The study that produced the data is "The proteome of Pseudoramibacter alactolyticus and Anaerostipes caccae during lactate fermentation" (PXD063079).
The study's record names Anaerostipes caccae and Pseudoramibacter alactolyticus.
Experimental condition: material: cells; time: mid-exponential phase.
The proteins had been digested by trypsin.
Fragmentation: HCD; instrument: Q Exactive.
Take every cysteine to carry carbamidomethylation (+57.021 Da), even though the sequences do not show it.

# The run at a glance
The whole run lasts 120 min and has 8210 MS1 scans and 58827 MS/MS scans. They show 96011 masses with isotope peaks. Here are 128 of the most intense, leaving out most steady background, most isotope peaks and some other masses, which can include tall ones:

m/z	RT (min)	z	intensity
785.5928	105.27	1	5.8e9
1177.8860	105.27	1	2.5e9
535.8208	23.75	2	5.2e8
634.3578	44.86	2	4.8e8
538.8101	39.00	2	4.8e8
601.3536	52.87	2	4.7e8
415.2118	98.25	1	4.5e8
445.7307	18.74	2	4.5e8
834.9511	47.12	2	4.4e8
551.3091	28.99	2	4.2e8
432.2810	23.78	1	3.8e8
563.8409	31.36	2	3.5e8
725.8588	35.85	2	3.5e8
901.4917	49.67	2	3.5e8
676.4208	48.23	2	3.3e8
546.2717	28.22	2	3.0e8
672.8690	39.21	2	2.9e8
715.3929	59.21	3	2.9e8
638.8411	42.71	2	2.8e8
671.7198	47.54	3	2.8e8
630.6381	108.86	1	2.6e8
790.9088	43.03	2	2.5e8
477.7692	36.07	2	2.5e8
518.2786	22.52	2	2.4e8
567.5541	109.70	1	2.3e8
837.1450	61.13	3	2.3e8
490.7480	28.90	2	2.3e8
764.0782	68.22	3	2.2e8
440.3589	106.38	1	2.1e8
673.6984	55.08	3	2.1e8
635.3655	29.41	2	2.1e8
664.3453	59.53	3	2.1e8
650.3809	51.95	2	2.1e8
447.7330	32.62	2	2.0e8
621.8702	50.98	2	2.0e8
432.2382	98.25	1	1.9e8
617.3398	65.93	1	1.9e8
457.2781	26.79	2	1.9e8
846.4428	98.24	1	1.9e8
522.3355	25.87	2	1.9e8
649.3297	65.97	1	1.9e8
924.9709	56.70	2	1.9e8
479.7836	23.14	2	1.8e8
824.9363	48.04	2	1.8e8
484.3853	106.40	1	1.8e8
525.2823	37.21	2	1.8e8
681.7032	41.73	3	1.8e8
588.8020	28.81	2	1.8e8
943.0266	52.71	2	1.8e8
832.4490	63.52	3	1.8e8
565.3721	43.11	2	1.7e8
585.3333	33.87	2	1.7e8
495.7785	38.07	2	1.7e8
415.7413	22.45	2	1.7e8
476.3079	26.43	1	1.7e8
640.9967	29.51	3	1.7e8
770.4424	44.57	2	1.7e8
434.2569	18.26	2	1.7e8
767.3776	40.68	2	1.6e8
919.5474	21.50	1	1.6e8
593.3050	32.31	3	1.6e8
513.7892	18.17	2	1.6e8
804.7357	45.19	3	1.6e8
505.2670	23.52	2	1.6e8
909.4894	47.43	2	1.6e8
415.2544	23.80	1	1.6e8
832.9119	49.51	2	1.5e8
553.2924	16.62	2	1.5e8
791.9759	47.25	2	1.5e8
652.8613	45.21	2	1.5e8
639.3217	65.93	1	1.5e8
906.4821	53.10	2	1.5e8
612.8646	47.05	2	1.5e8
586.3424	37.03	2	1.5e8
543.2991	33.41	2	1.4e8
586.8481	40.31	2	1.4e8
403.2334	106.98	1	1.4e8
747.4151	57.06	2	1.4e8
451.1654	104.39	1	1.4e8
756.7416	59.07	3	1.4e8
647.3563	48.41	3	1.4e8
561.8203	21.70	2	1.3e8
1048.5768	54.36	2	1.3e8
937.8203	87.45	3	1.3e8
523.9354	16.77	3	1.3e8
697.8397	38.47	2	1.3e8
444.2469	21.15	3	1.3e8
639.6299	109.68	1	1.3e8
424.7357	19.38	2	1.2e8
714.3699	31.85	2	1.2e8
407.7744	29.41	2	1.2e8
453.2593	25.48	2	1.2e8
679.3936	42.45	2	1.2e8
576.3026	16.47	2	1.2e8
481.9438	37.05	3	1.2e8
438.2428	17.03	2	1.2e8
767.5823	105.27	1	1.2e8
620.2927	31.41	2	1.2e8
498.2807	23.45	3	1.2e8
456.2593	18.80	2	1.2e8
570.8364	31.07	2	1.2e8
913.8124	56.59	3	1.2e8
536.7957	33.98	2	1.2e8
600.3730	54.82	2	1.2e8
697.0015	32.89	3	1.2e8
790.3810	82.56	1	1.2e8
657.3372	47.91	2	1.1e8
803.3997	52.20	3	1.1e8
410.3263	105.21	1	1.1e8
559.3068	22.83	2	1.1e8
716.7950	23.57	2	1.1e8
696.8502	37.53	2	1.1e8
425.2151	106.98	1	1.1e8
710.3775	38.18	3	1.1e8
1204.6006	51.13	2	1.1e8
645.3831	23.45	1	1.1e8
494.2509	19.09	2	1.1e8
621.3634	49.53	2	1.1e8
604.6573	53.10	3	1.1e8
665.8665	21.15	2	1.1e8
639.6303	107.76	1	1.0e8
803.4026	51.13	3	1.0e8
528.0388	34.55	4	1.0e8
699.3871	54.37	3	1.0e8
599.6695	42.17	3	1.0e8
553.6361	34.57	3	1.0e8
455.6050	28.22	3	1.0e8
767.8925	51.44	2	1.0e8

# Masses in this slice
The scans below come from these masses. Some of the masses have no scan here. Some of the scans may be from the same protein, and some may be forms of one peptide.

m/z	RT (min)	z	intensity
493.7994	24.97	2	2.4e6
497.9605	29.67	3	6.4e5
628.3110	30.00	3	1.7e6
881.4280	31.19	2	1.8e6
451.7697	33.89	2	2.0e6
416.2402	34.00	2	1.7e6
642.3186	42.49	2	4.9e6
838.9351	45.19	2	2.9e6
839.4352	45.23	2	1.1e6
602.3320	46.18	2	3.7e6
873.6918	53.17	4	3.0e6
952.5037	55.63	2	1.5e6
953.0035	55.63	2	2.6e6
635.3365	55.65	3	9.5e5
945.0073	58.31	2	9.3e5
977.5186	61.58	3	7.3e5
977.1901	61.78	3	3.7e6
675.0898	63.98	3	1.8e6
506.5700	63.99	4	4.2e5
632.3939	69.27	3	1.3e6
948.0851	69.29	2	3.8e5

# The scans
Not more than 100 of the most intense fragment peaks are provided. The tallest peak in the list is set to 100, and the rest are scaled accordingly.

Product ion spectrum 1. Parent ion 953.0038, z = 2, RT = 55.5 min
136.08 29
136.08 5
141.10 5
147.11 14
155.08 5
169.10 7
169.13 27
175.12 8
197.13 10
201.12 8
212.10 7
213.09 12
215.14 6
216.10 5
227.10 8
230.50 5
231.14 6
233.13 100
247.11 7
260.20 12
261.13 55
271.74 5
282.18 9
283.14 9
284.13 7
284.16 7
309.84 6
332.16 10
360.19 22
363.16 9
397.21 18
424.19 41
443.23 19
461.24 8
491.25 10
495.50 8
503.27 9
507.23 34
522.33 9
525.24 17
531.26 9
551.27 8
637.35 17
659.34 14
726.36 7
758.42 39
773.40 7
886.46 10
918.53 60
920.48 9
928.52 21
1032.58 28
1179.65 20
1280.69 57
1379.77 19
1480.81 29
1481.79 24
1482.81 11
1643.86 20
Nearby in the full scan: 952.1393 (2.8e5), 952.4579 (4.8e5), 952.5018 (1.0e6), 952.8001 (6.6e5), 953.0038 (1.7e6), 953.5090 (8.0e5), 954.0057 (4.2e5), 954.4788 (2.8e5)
Candidates:
  M[Oxidation]IYTVTFNPAIDYVIK via the M+1 peak | 0.99
Assigned peaks: {"136.08": "immonium Y", "141.10": "int PA-CO", "147.11": "y1+", "169.10": "int PA", "197.13": "b2-CH4SO+", "201.12": "int TV", "212.10": "int NP", "233.13": "a2+", "260.20": "y2+", "261.13": "b2+", "282.18": "int PAI", "283.14": "int NPA", "360.19": "b3-CH4SO+", "363.16": "int TFN", "397.21": "int PAID", "424.19": "b3+", "461.24": "b4-CH4SO+", "491.25": "int IDYV", "507.23": "b4-H2O+", "522.33": "y4+", "525.24": "b4+", "637.35": "y5+", "659.34": "int PAIDYV", "918.53": "y8+", "1032.58": "y9+", "1179.65": "y10+", "1280.69": "y11+", "1379.77": "y12+", "1480.81": "y13+", "1643.86": "y14+"}

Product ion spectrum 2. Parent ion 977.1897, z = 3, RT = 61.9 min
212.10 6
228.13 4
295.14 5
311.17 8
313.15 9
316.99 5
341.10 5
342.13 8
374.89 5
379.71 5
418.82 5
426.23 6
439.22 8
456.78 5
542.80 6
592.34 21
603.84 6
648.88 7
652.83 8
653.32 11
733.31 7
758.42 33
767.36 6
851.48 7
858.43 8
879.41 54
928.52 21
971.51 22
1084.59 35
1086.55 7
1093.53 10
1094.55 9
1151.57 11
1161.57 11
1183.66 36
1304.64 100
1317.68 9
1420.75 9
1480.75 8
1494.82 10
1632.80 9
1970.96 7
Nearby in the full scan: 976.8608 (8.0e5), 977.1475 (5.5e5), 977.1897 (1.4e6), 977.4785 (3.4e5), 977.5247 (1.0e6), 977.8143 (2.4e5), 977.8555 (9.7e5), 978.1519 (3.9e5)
Candidates:
  LDTLKDGDILVLAGSIPNTLPEDVYEK via the M+1 peak | 0.90
Assigned peaks: {"212.10": "int PN", "342.13": "int PED", "426.23": "int IPNT", "439.22": "y3+", "542.80": "b10++", "592.34": "b11++", "648.88": "b12++", "652.83": "y11++", "653.32": "y5+", "733.31": "int PEDVYE", "858.43": "b8+", "879.41": "y7+", "971.51": "b9+", "1084.59": "b10+", "1093.53": "y9+", "1183.66": "b11+", "1304.64": "y11+", "1494.82": "b15-NH3+", "1632.80": "y15+"}

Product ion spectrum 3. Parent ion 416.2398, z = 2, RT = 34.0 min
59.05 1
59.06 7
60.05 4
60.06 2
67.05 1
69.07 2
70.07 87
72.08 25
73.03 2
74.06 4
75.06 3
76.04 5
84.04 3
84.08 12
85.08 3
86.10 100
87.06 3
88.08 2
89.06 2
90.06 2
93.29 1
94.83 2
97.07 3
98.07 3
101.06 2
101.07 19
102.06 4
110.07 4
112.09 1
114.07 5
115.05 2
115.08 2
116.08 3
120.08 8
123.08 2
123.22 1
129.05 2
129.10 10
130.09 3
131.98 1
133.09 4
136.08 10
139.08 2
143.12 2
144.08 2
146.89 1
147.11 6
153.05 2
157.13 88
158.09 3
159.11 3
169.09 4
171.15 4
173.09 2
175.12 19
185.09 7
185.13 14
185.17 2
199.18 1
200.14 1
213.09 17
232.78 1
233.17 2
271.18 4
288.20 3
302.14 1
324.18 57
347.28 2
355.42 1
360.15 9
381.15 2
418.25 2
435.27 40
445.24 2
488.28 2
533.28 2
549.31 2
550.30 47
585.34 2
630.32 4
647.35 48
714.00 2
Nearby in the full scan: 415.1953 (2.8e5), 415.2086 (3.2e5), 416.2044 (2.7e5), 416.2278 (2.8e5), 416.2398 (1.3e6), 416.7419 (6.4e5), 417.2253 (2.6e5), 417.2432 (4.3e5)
Candidates:
  AIPDFIR | 0.90
Assigned peaks: {"70.07": "immonium P", "86.10": "immonium L/I", "112.09": "immonium R-NH3", "120.08": "immonium F", "157.13": "a2+", "158.09": "y1-NH3+", "175.12": "y1+", "185.09": "int PD-CO", "185.13": "b2+", "213.09": "int PD", "271.18": "y2-NH3+", "288.20": "y2+", "324.18": "y5++", "360.15": "int PDF", "418.25": "y3-NH3+", "435.27": "y3+", "533.28": "y4-NH3+", "550.30": "y4+", "630.32": "y5-NH3+", "647.35": "y5+"}

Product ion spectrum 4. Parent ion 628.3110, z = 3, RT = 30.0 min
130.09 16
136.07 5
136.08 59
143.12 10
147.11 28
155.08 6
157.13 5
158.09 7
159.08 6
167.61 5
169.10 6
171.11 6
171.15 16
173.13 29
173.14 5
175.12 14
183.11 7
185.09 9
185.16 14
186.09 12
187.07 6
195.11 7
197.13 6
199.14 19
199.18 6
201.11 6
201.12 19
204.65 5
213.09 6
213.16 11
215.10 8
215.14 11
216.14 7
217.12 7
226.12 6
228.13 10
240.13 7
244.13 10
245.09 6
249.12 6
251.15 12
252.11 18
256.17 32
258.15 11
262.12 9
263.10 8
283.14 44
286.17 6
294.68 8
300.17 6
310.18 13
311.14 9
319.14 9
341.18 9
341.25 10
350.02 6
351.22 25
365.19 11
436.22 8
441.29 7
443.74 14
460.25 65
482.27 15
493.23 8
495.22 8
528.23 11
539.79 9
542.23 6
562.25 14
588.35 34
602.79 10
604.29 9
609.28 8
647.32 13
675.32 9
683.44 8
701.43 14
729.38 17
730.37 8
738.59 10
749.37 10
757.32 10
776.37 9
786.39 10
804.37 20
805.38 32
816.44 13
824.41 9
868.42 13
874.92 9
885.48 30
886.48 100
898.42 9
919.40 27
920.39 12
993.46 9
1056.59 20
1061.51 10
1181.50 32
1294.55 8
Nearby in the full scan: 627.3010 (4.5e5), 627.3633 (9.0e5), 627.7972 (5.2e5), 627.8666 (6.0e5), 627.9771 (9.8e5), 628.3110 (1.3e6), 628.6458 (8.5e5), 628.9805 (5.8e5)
Candidates:
  FYNHLEDFDIKGQQK via the M+1 peak | 0.99
Assigned peaks: {"130.09": "y1-NH3+", "136.08": "immonium Y", "147.11": "y1+", "258.15": "y2-NH3+", "283.14": "a2+", "286.17": "y5-NH3++", "294.68": "y5++", "311.14": "b2+", "351.22": "y6++", "365.19": "int NHL", "460.25": "y4+", "482.27": "y8++", "495.22": "int HLED", "539.79": "y9++", "562.25": "b4+", "588.35": "y5+", "675.32": "b5+", "701.43": "y6+", "729.38": "y12++", "776.37": "a6+", "786.39": "y13++", "804.37": "b6+", "805.38": "b6+ M+1", "816.44": "y7+", "868.42": "b14++", "919.40": "b7+", "1061.51": "y9-NH3+", "1181.50": "b9+"}

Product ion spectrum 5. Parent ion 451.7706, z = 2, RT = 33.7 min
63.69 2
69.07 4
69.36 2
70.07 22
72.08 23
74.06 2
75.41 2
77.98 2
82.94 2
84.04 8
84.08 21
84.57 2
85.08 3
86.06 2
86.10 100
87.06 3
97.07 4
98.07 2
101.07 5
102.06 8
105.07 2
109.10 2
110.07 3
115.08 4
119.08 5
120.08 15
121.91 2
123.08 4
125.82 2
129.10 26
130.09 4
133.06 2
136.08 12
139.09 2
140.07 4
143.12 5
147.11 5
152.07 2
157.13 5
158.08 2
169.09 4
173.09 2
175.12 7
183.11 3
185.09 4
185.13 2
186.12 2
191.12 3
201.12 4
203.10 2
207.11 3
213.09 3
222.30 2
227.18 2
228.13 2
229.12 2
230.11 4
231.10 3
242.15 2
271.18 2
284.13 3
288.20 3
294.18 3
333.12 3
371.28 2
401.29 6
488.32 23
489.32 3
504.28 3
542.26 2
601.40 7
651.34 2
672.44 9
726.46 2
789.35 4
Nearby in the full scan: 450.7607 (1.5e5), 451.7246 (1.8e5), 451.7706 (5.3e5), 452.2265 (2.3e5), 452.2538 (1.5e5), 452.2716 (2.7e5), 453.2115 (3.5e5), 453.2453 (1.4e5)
Candidates:
  ETALSLLR | 0.99
Assigned peaks: {"74.06": "immonium T", "84.04": "immonium E-H2O", "86.10": "immonium L/I", "102.06": "a1+", "175.12": "y1+", "203.10": "a2+", "213.09": "b2-H2O+", "231.10": "b2+", "271.18": "y2-NH3+", "284.13": "b3-H2O+", "288.20": "y2+", "401.29": "y3+", "488.32": "y4+", "601.40": "y5+", "672.44": "y6+"}

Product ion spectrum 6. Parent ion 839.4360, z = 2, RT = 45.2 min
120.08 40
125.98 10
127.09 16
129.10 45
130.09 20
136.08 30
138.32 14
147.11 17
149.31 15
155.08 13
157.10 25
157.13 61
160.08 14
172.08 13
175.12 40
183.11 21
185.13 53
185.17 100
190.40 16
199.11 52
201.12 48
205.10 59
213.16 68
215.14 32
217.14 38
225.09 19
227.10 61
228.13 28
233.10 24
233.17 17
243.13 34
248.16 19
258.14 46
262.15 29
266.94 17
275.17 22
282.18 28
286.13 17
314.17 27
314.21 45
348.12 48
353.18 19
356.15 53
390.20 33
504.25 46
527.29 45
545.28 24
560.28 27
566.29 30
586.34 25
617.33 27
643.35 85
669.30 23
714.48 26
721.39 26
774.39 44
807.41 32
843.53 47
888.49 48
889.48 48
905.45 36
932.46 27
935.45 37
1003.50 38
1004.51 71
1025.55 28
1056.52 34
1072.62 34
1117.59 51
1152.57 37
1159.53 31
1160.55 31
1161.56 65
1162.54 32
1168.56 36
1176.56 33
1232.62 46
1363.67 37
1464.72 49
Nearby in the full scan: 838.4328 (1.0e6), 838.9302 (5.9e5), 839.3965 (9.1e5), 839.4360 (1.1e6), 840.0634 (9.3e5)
Candidates:
  LVTMDLDGTLLNDQK via the M+2 peak | 0.99
Assigned peaks: {"129.10": "y1-H2O+", "130.09": "y1-NH3+", "147.11": "y1+", "185.17": "a2+", "213.16": "b2+", "258.14": "y2-NH3+", "275.17": "y2+", "314.21": "b3+", "390.20": "y3+", "504.25": "y4+", "560.28": "b5+", "617.33": "y5+", "888.49": "y8+", "1003.50": "y9+", "1004.51": "y9+ M+1"}

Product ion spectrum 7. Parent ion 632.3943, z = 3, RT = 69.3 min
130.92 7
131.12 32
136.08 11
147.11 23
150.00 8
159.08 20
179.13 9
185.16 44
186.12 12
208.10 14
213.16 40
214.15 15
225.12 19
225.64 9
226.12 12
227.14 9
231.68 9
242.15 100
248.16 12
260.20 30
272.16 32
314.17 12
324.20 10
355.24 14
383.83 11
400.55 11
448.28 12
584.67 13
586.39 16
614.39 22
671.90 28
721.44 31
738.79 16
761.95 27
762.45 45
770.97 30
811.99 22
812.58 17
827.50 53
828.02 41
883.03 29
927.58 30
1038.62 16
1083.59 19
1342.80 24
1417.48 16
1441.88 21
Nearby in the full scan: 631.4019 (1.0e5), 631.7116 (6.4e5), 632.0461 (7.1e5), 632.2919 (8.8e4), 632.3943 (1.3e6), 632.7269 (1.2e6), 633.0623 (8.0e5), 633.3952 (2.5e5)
Candidates:
  IQIVVDATKDLLLNVLK | 0.99
Assigned peaks: {"147.11": "y1+", "185.16": "int IV-CO", "213.16": "int IV", "214.15": "a2+", "225.12": "b2-NH3+", "242.15": "b2+", "260.20": "y2+", "314.17": "int VVD", "355.24": "b3+", "586.39": "y5+", "614.39": "y11++", "671.90": "y12++", "721.44": "y13++", "761.95": "y14-H2O++", "762.45": "y14-NH3++", "770.97": "y14++", "827.50": "y15++", "883.03": "y16-NH3++", "927.58": "y8+", "1083.59": "b10+", "1342.80": "y12+", "1441.88": "y13+"}

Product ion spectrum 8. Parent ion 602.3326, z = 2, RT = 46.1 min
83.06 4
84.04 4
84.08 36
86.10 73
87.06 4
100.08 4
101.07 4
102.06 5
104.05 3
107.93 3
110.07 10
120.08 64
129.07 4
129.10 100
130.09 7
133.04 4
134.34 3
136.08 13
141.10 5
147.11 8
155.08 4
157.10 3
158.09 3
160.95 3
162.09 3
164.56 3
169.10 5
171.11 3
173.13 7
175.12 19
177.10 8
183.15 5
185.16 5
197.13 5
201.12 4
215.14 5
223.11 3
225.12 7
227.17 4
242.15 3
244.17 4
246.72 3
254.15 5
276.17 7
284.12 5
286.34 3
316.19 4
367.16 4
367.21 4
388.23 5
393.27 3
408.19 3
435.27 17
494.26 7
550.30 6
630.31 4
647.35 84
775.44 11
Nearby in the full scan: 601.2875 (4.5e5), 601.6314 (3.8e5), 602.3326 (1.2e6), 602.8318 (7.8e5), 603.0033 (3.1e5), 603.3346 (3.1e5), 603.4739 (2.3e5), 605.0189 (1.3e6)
Candidates:
  [Gln->pyro-Glu]-QLGFKPDFIR | 0.99
Assigned peaks: {"84.04": "a1+", "84.08": "immonium K-NH3", "86.10": "immonium L/I", "101.07": "immonium Q", "120.08": "immonium F", "158.09": "y1-NH3+", "171.11": "int LG", "175.12": "y1+", "197.13": "a2+", "225.12": "b2+", "254.15": "a3+", "276.17": "int FK", "388.23": "y6++", "435.27": "y3+", "550.30": "y4+", "630.31": "y5-NH3+", "647.35": "y5+", "775.44": "y6+"}

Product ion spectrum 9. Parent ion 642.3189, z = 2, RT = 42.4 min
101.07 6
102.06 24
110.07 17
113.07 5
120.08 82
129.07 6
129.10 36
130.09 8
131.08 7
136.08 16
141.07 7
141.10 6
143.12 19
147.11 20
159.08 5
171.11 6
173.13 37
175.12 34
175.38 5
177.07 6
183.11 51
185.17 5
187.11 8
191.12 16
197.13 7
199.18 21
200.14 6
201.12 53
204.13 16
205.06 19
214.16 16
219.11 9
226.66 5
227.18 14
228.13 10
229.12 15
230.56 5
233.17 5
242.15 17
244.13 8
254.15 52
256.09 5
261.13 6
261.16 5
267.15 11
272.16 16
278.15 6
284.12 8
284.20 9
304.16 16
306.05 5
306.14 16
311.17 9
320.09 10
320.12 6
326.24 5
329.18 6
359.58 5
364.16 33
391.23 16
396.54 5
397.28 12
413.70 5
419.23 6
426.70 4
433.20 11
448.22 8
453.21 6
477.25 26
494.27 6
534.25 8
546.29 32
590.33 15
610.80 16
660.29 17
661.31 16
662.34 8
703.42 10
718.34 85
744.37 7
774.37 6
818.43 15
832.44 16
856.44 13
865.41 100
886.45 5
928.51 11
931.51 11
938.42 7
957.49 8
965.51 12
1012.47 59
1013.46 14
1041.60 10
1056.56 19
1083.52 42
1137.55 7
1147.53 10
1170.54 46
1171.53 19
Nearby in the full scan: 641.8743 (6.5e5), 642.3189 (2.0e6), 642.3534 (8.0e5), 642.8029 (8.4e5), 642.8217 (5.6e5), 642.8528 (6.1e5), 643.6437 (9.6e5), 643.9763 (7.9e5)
Candidates:
  ISAFFGDLEER | 0.99
Assigned peaks: {"102.06": "immonium E", "120.08": "immonium F", "131.08": "int SA-CO", "141.07": "int SA-H2O", "159.08": "int SA", "173.13": "a2+", "175.12": "y1+", "183.11": "b2-H2O+", "191.12": "int AF-CO", "201.12": "b2+", "219.11": "int AF", "229.12": "int DL", "254.15": "b3-H2O+", "272.16": "b3+", "304.16": "y2+", "306.14": "int SAF", "320.12": "int FGD", "391.23": "a4+", "419.23": "b4+", "433.20": "y3+", "546.29": "y4+", "718.34": "y6+", "865.41": "y7+", "1012.47": "y8+", "1083.52": "y9+", "1170.54": "y10+"}
Further peaks fit a co-eluting peptide: M[Oxidation]GDFDLILCGK (2+, m/z 642.80): y1+ 147.11, y2+ 204.13, b2+ 205.06, b3+ 320.09, y3+ 364.16, y4+ 477.25, y5+ 590.33, y6+ 703.42, y8+ 965.51

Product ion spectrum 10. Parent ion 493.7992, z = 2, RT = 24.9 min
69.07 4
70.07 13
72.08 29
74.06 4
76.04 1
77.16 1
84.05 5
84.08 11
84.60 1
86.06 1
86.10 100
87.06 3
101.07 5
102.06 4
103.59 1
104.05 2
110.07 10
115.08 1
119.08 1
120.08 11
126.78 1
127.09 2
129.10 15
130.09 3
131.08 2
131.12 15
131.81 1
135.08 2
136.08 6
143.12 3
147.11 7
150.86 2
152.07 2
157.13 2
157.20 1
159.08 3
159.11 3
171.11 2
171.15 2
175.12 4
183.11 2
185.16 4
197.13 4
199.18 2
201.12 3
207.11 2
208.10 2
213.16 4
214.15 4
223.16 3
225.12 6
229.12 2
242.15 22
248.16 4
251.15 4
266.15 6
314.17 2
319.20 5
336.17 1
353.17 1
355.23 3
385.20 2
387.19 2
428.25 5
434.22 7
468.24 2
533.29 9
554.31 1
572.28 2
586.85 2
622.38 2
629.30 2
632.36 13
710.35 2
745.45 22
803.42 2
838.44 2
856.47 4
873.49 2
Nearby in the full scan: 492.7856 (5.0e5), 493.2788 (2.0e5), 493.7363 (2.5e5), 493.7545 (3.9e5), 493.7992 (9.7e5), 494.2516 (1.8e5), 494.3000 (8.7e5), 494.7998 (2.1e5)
Against scan 7, this peptide measures about 908.58 Da lighter. The peaks in common include that scan's b2+, b3+ and y1+. Shifted by that mass: that scan's y12+ to 434.22 (y4+ here), y13+ to 533.29 (y5+ here).
Candidates:
  IQIVVDATK | 0.99
Assigned peaks: {"72.08": "immonium V", "74.06": "immonium T", "84.05": "immonium Q-NH3", "84.08": "immonium K-NH3", "86.10": "immonium L/I", "101.07": "immonium Q", "129.10": "y1-H2O+", "130.09": "y1-NH3+", "147.11": "y1+", "185.16": "int IV-CO", "213.16": "int IV", "214.15": "a2+", "225.12": "b2-NH3+", "242.15": "b2+", "248.16": "y2+", "314.17": "int VVD", "319.20": "y3+", "355.23": "b3+", "387.19": "int VDAT", "428.25": "y8-H2O++", "434.22": "y4+", "533.29": "y5+", "632.36": "y6+", "745.45": "y7+", "856.47": "y8-NH3+"}

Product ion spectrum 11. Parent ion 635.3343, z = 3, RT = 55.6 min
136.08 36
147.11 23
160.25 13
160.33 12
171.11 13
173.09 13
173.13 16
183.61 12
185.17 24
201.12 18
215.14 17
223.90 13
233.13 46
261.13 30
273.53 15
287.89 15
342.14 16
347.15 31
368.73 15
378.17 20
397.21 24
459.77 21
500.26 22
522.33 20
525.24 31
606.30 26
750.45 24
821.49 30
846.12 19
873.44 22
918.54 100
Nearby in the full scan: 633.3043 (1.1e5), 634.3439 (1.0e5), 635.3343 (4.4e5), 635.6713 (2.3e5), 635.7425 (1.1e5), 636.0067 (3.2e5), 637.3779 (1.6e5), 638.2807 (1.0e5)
Candidates:
  M[Oxidation]IYTVTFNPAIDYVIK | 0.90
Assigned peaks: {"136.08": "immonium Y", "147.11": "y1+", "173.13": "int TV-CO", "201.12": "int TV", "233.13": "a2+", "261.13": "b2+", "378.17": "int DYV", "397.21": "int PAID", "459.77": "y8++", "522.33": "y4+", "525.24": "b4+", "606.30": "b5-H2O+", "750.45": "y6+", "821.49": "y7+", "918.54": "y8+"}

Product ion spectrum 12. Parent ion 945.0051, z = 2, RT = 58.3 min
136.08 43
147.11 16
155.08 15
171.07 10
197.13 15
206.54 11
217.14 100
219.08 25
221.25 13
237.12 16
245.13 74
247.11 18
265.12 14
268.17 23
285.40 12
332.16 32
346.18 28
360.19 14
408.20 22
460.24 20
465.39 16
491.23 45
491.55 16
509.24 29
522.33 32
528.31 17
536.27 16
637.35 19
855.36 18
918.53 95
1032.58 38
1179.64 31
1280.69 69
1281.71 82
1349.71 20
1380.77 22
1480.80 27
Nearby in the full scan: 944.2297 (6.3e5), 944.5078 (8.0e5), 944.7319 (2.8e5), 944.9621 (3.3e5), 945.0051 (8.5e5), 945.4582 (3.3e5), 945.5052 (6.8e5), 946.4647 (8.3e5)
Candidates:
  MIYTVTFNPAIDYVIK via the M+1 peak | 0.99
Assigned peaks: {"136.08": "immonium Y", "147.11": "y1+", "217.14": "a2+", "237.12": "int YT-CO", "245.13": "b2+", "247.11": "int YT-H2O", "265.12": "int YT", "408.20": "b3+", "491.23": "b4-H2O+", "509.24": "b4+", "522.33": "y4+", "637.35": "y5+", "918.53": "y8+", "1032.58": "y9+", "1179.64": "y10+", "1280.69": "y11+", "1480.80": "y13+"}

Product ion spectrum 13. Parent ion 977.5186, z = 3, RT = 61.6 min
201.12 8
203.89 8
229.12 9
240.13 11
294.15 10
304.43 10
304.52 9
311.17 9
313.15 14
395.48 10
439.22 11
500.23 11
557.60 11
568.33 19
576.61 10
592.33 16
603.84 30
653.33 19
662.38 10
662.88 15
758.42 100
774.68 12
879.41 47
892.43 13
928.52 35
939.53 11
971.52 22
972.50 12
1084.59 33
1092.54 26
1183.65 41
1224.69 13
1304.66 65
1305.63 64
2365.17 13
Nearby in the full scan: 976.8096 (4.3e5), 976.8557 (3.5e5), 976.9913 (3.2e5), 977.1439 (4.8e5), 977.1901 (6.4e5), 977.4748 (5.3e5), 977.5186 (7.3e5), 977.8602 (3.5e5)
Candidates:
  LDTLKDGDILVLAGSIPN[Deamidated]TLPEDVYEK via the M+1 peak | 0.80
  LDTLKDGDILVLAGSIPNTLPEDVYEK via the M+2 peak | 0.05
Either deamidation, or the instrument picked a heavier isotope.
Assigned peaks (best match): {"201.12": "a2+", "229.12": "b2+", "592.33": "b11++", "879.41": "y7+", "1084.59": "b10+", "1183.65": "b11+"}

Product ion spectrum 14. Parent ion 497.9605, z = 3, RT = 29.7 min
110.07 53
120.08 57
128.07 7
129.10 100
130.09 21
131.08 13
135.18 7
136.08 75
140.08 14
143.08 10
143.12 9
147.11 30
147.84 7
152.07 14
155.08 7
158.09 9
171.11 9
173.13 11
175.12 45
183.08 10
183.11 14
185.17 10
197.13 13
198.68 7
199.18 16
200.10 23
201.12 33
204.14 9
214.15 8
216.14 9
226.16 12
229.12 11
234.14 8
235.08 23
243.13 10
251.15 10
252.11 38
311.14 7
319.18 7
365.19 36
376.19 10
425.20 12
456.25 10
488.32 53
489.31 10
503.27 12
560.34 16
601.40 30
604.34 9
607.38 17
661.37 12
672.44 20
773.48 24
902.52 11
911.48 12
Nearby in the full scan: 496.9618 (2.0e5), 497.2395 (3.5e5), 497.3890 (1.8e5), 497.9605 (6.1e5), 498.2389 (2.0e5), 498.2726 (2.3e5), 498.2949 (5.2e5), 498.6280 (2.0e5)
Against scan 5, this peptide measures about 589.33 Da heavier. The peaks in common include that scan's y1+, y4+, y5+ and y6+.
Candidates:
  NHIPKETALSLLR | 0.99
Assigned peaks: {"110.07": "immonium H", "158.09": "y1-NH3+", "175.12": "y1+", "235.08": "b2-NH3+", "252.11": "b2+", "365.19": "b3+", "488.32": "y4+", "601.40": "y5+", "672.44": "y6+", "773.48": "y7+", "902.52": "y8+"}

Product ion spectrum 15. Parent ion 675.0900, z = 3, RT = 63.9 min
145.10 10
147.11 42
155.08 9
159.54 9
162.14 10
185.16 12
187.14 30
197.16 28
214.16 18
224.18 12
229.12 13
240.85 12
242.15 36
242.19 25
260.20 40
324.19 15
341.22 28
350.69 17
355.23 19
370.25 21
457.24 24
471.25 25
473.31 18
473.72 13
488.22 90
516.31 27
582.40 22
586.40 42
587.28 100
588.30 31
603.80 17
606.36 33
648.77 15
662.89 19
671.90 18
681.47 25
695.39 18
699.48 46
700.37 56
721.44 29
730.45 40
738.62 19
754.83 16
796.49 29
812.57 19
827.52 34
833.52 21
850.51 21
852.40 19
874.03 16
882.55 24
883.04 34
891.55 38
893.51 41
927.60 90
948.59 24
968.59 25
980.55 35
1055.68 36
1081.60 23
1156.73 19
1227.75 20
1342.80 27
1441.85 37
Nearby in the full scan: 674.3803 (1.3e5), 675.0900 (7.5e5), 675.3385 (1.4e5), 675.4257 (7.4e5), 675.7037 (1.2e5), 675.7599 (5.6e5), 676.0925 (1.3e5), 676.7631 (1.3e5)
Against scan 7, this peptide measures about 128.09 Da heavier. The peaks in common include that scan's y2+, y5+, y8+, y12+, y12++, y13+, y13++ and y15++. Moved by the same mass: scan 7's b2+ to 370.25 (b3+ here).
Candidates:
  KIQIVVDATKDLLLNVLK | 0.99
Assigned peaks: {"147.11": "y1+", "214.16": "int IQ-CO", "224.18": "b2-H2O+", "229.12": "int DL", "242.15": "int IQ", "242.19": "b2+", "260.20": "y2+", "341.22": "int QIV", "355.23": "int IQI", "370.25": "b3+", "473.31": "y4+", "582.40": "b5+", "586.40": "y5+", "606.36": "b11++", "662.89": "b12++", "671.90": "y12++", "681.47": "b6+", "699.48": "y6+", "721.44": "y13++", "796.49": "b7+", "812.57": "y7+", "827.52": "y15++", "850.51": "b8-NH3+", "874.03": "b16-NH3++", "882.55": "b16++", "883.04": "y16-NH3++", "891.55": "y16++", "927.60": "y8+", "968.59": "b9+", "1055.68": "y9+", "1156.73": "y10+", "1227.75": "y11+", "1342.80": "y12+", "1441.85": "y13+"}

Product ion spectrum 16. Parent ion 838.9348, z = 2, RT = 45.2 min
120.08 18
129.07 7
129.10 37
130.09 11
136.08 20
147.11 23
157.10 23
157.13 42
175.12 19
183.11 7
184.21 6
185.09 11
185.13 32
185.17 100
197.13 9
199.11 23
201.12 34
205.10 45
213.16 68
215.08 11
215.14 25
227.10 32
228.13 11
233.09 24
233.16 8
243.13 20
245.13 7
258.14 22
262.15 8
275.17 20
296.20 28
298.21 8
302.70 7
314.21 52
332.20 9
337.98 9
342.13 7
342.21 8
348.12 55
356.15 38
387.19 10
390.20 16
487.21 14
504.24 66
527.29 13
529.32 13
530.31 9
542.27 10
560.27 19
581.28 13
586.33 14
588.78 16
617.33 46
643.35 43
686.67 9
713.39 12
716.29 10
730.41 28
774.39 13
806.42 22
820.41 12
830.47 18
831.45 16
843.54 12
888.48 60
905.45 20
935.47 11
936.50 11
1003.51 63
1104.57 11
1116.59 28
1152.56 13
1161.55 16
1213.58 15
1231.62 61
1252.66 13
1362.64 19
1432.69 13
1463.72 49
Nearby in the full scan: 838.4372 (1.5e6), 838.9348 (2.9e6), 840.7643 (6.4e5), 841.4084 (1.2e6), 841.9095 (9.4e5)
Candidates:
  LVTMDLDGTLLNDQK via the M+1 peak | 0.99
Assigned peaks: {"129.10": "y1-H2O+", "130.09": "y1-NH3+", "147.11": "y1+", "183.11": "int VT-H2O", "185.17": "a2+", "197.13": "int TL-H2O", "201.12": "int VT", "205.10": "int TM-CO", "213.16": "b2+", "215.08": "int TM-H2O", "215.14": "int TL", "228.13": "int LN", "233.09": "int TM", "258.14": "y2-NH3+", "275.17": "y2+", "296.20": "b3-H2O+", "314.21": "b3+", "348.12": "int TMD", "387.19": "int LDGT", "390.20": "y3+", "487.21": "y4-NH3+", "504.24": "y4+", "542.27": "b5-H2O+", "560.27": "b5+", "617.33": "y5+", "713.39": "y6-NH3+", "730.41": "y6+", "831.45": "y7+", "888.48": "y8+", "1003.51": "y9+", "1116.59": "y10+", "1231.62": "y11+", "1362.64": "y12+", "1463.72": "y13+"}

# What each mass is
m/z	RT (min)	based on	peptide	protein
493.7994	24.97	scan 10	IQIVVDATK	pfkB
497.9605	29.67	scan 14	NHIPKETALSLLR	Cof-like hydrolase (B0MBW7)
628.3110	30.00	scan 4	FYNHLEDFDIKGQQK via the M+1 peak	Cof-like hydrolase (B0MBW7)
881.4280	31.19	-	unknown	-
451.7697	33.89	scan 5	ETALSLLR	Cof-like hydrolase (B0MBW7)
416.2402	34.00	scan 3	AIPDFIR	Cof-like hydrolase (B0MBW7)
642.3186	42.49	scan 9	ISAFFGDLEER	Cof-like hydrolase (B0MBW7)
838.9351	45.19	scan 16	LVTMDLDGTLLNDQK via the M+1 peak	Cof-like hydrolase (B0MBW7)
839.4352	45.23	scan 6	LVTMDLDGTLLNDQK via the M+2 peak	Cof-like hydrolase (B0MBW7)
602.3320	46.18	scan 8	[Gln->pyro-Glu]-QLGFKPDFIR	pfkB
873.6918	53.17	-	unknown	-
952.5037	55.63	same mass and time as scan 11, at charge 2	M[Oxidation]IYTVTFNPAIDYVIK	pfkB
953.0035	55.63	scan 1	M[Oxidation]IYTVTFNPAIDYVIK via the M+1 peak	pfkB
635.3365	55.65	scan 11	M[Oxidation]IYTVTFNPAIDYVIK	pfkB
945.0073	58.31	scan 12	MIYTVTFNPAIDYVIK via the M+1 peak	pfkB
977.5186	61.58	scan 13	LDTLKDGDILVLAGSIPN[Deamidated]TLPEDVYEK via the M+1 peak (uncertain)	pfkB
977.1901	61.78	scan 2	LDTLKDGDILVLAGSIPNTLPEDVYEK via the M+1 peak	pfkB
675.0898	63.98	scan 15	KIQIVVDATKDLLLNVLK	pfkB
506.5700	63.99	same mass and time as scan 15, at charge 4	KIQIVVDATKDLLLNVLK	pfkB
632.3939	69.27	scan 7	IQIVVDATKDLLLNVLK	pfkB
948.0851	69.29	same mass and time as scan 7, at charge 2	IQIVVDATKDLLLNVLK	pfkB

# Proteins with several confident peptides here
- Scans 1, 2, 7, 8, 10, 11, 12, 13 and 15: 6 peptides of Tagatose-6-phosphate kinase (pfkB, B0MH64, Anaerostipes caccae). These scans cover residues 1-16, 73-82, 121-147 and 156-173 of its 300 residues.
- Scans 3, 4, 5, 6, 9, 14 and 16: 6 peptides of Cof-like hydrolase (ANACAC_00910, B0MBW7, Anaerostipes caccae). These scans cover residues 6-20, 50-56, 84-96, 119-133 and 160-170 of its 275 residues.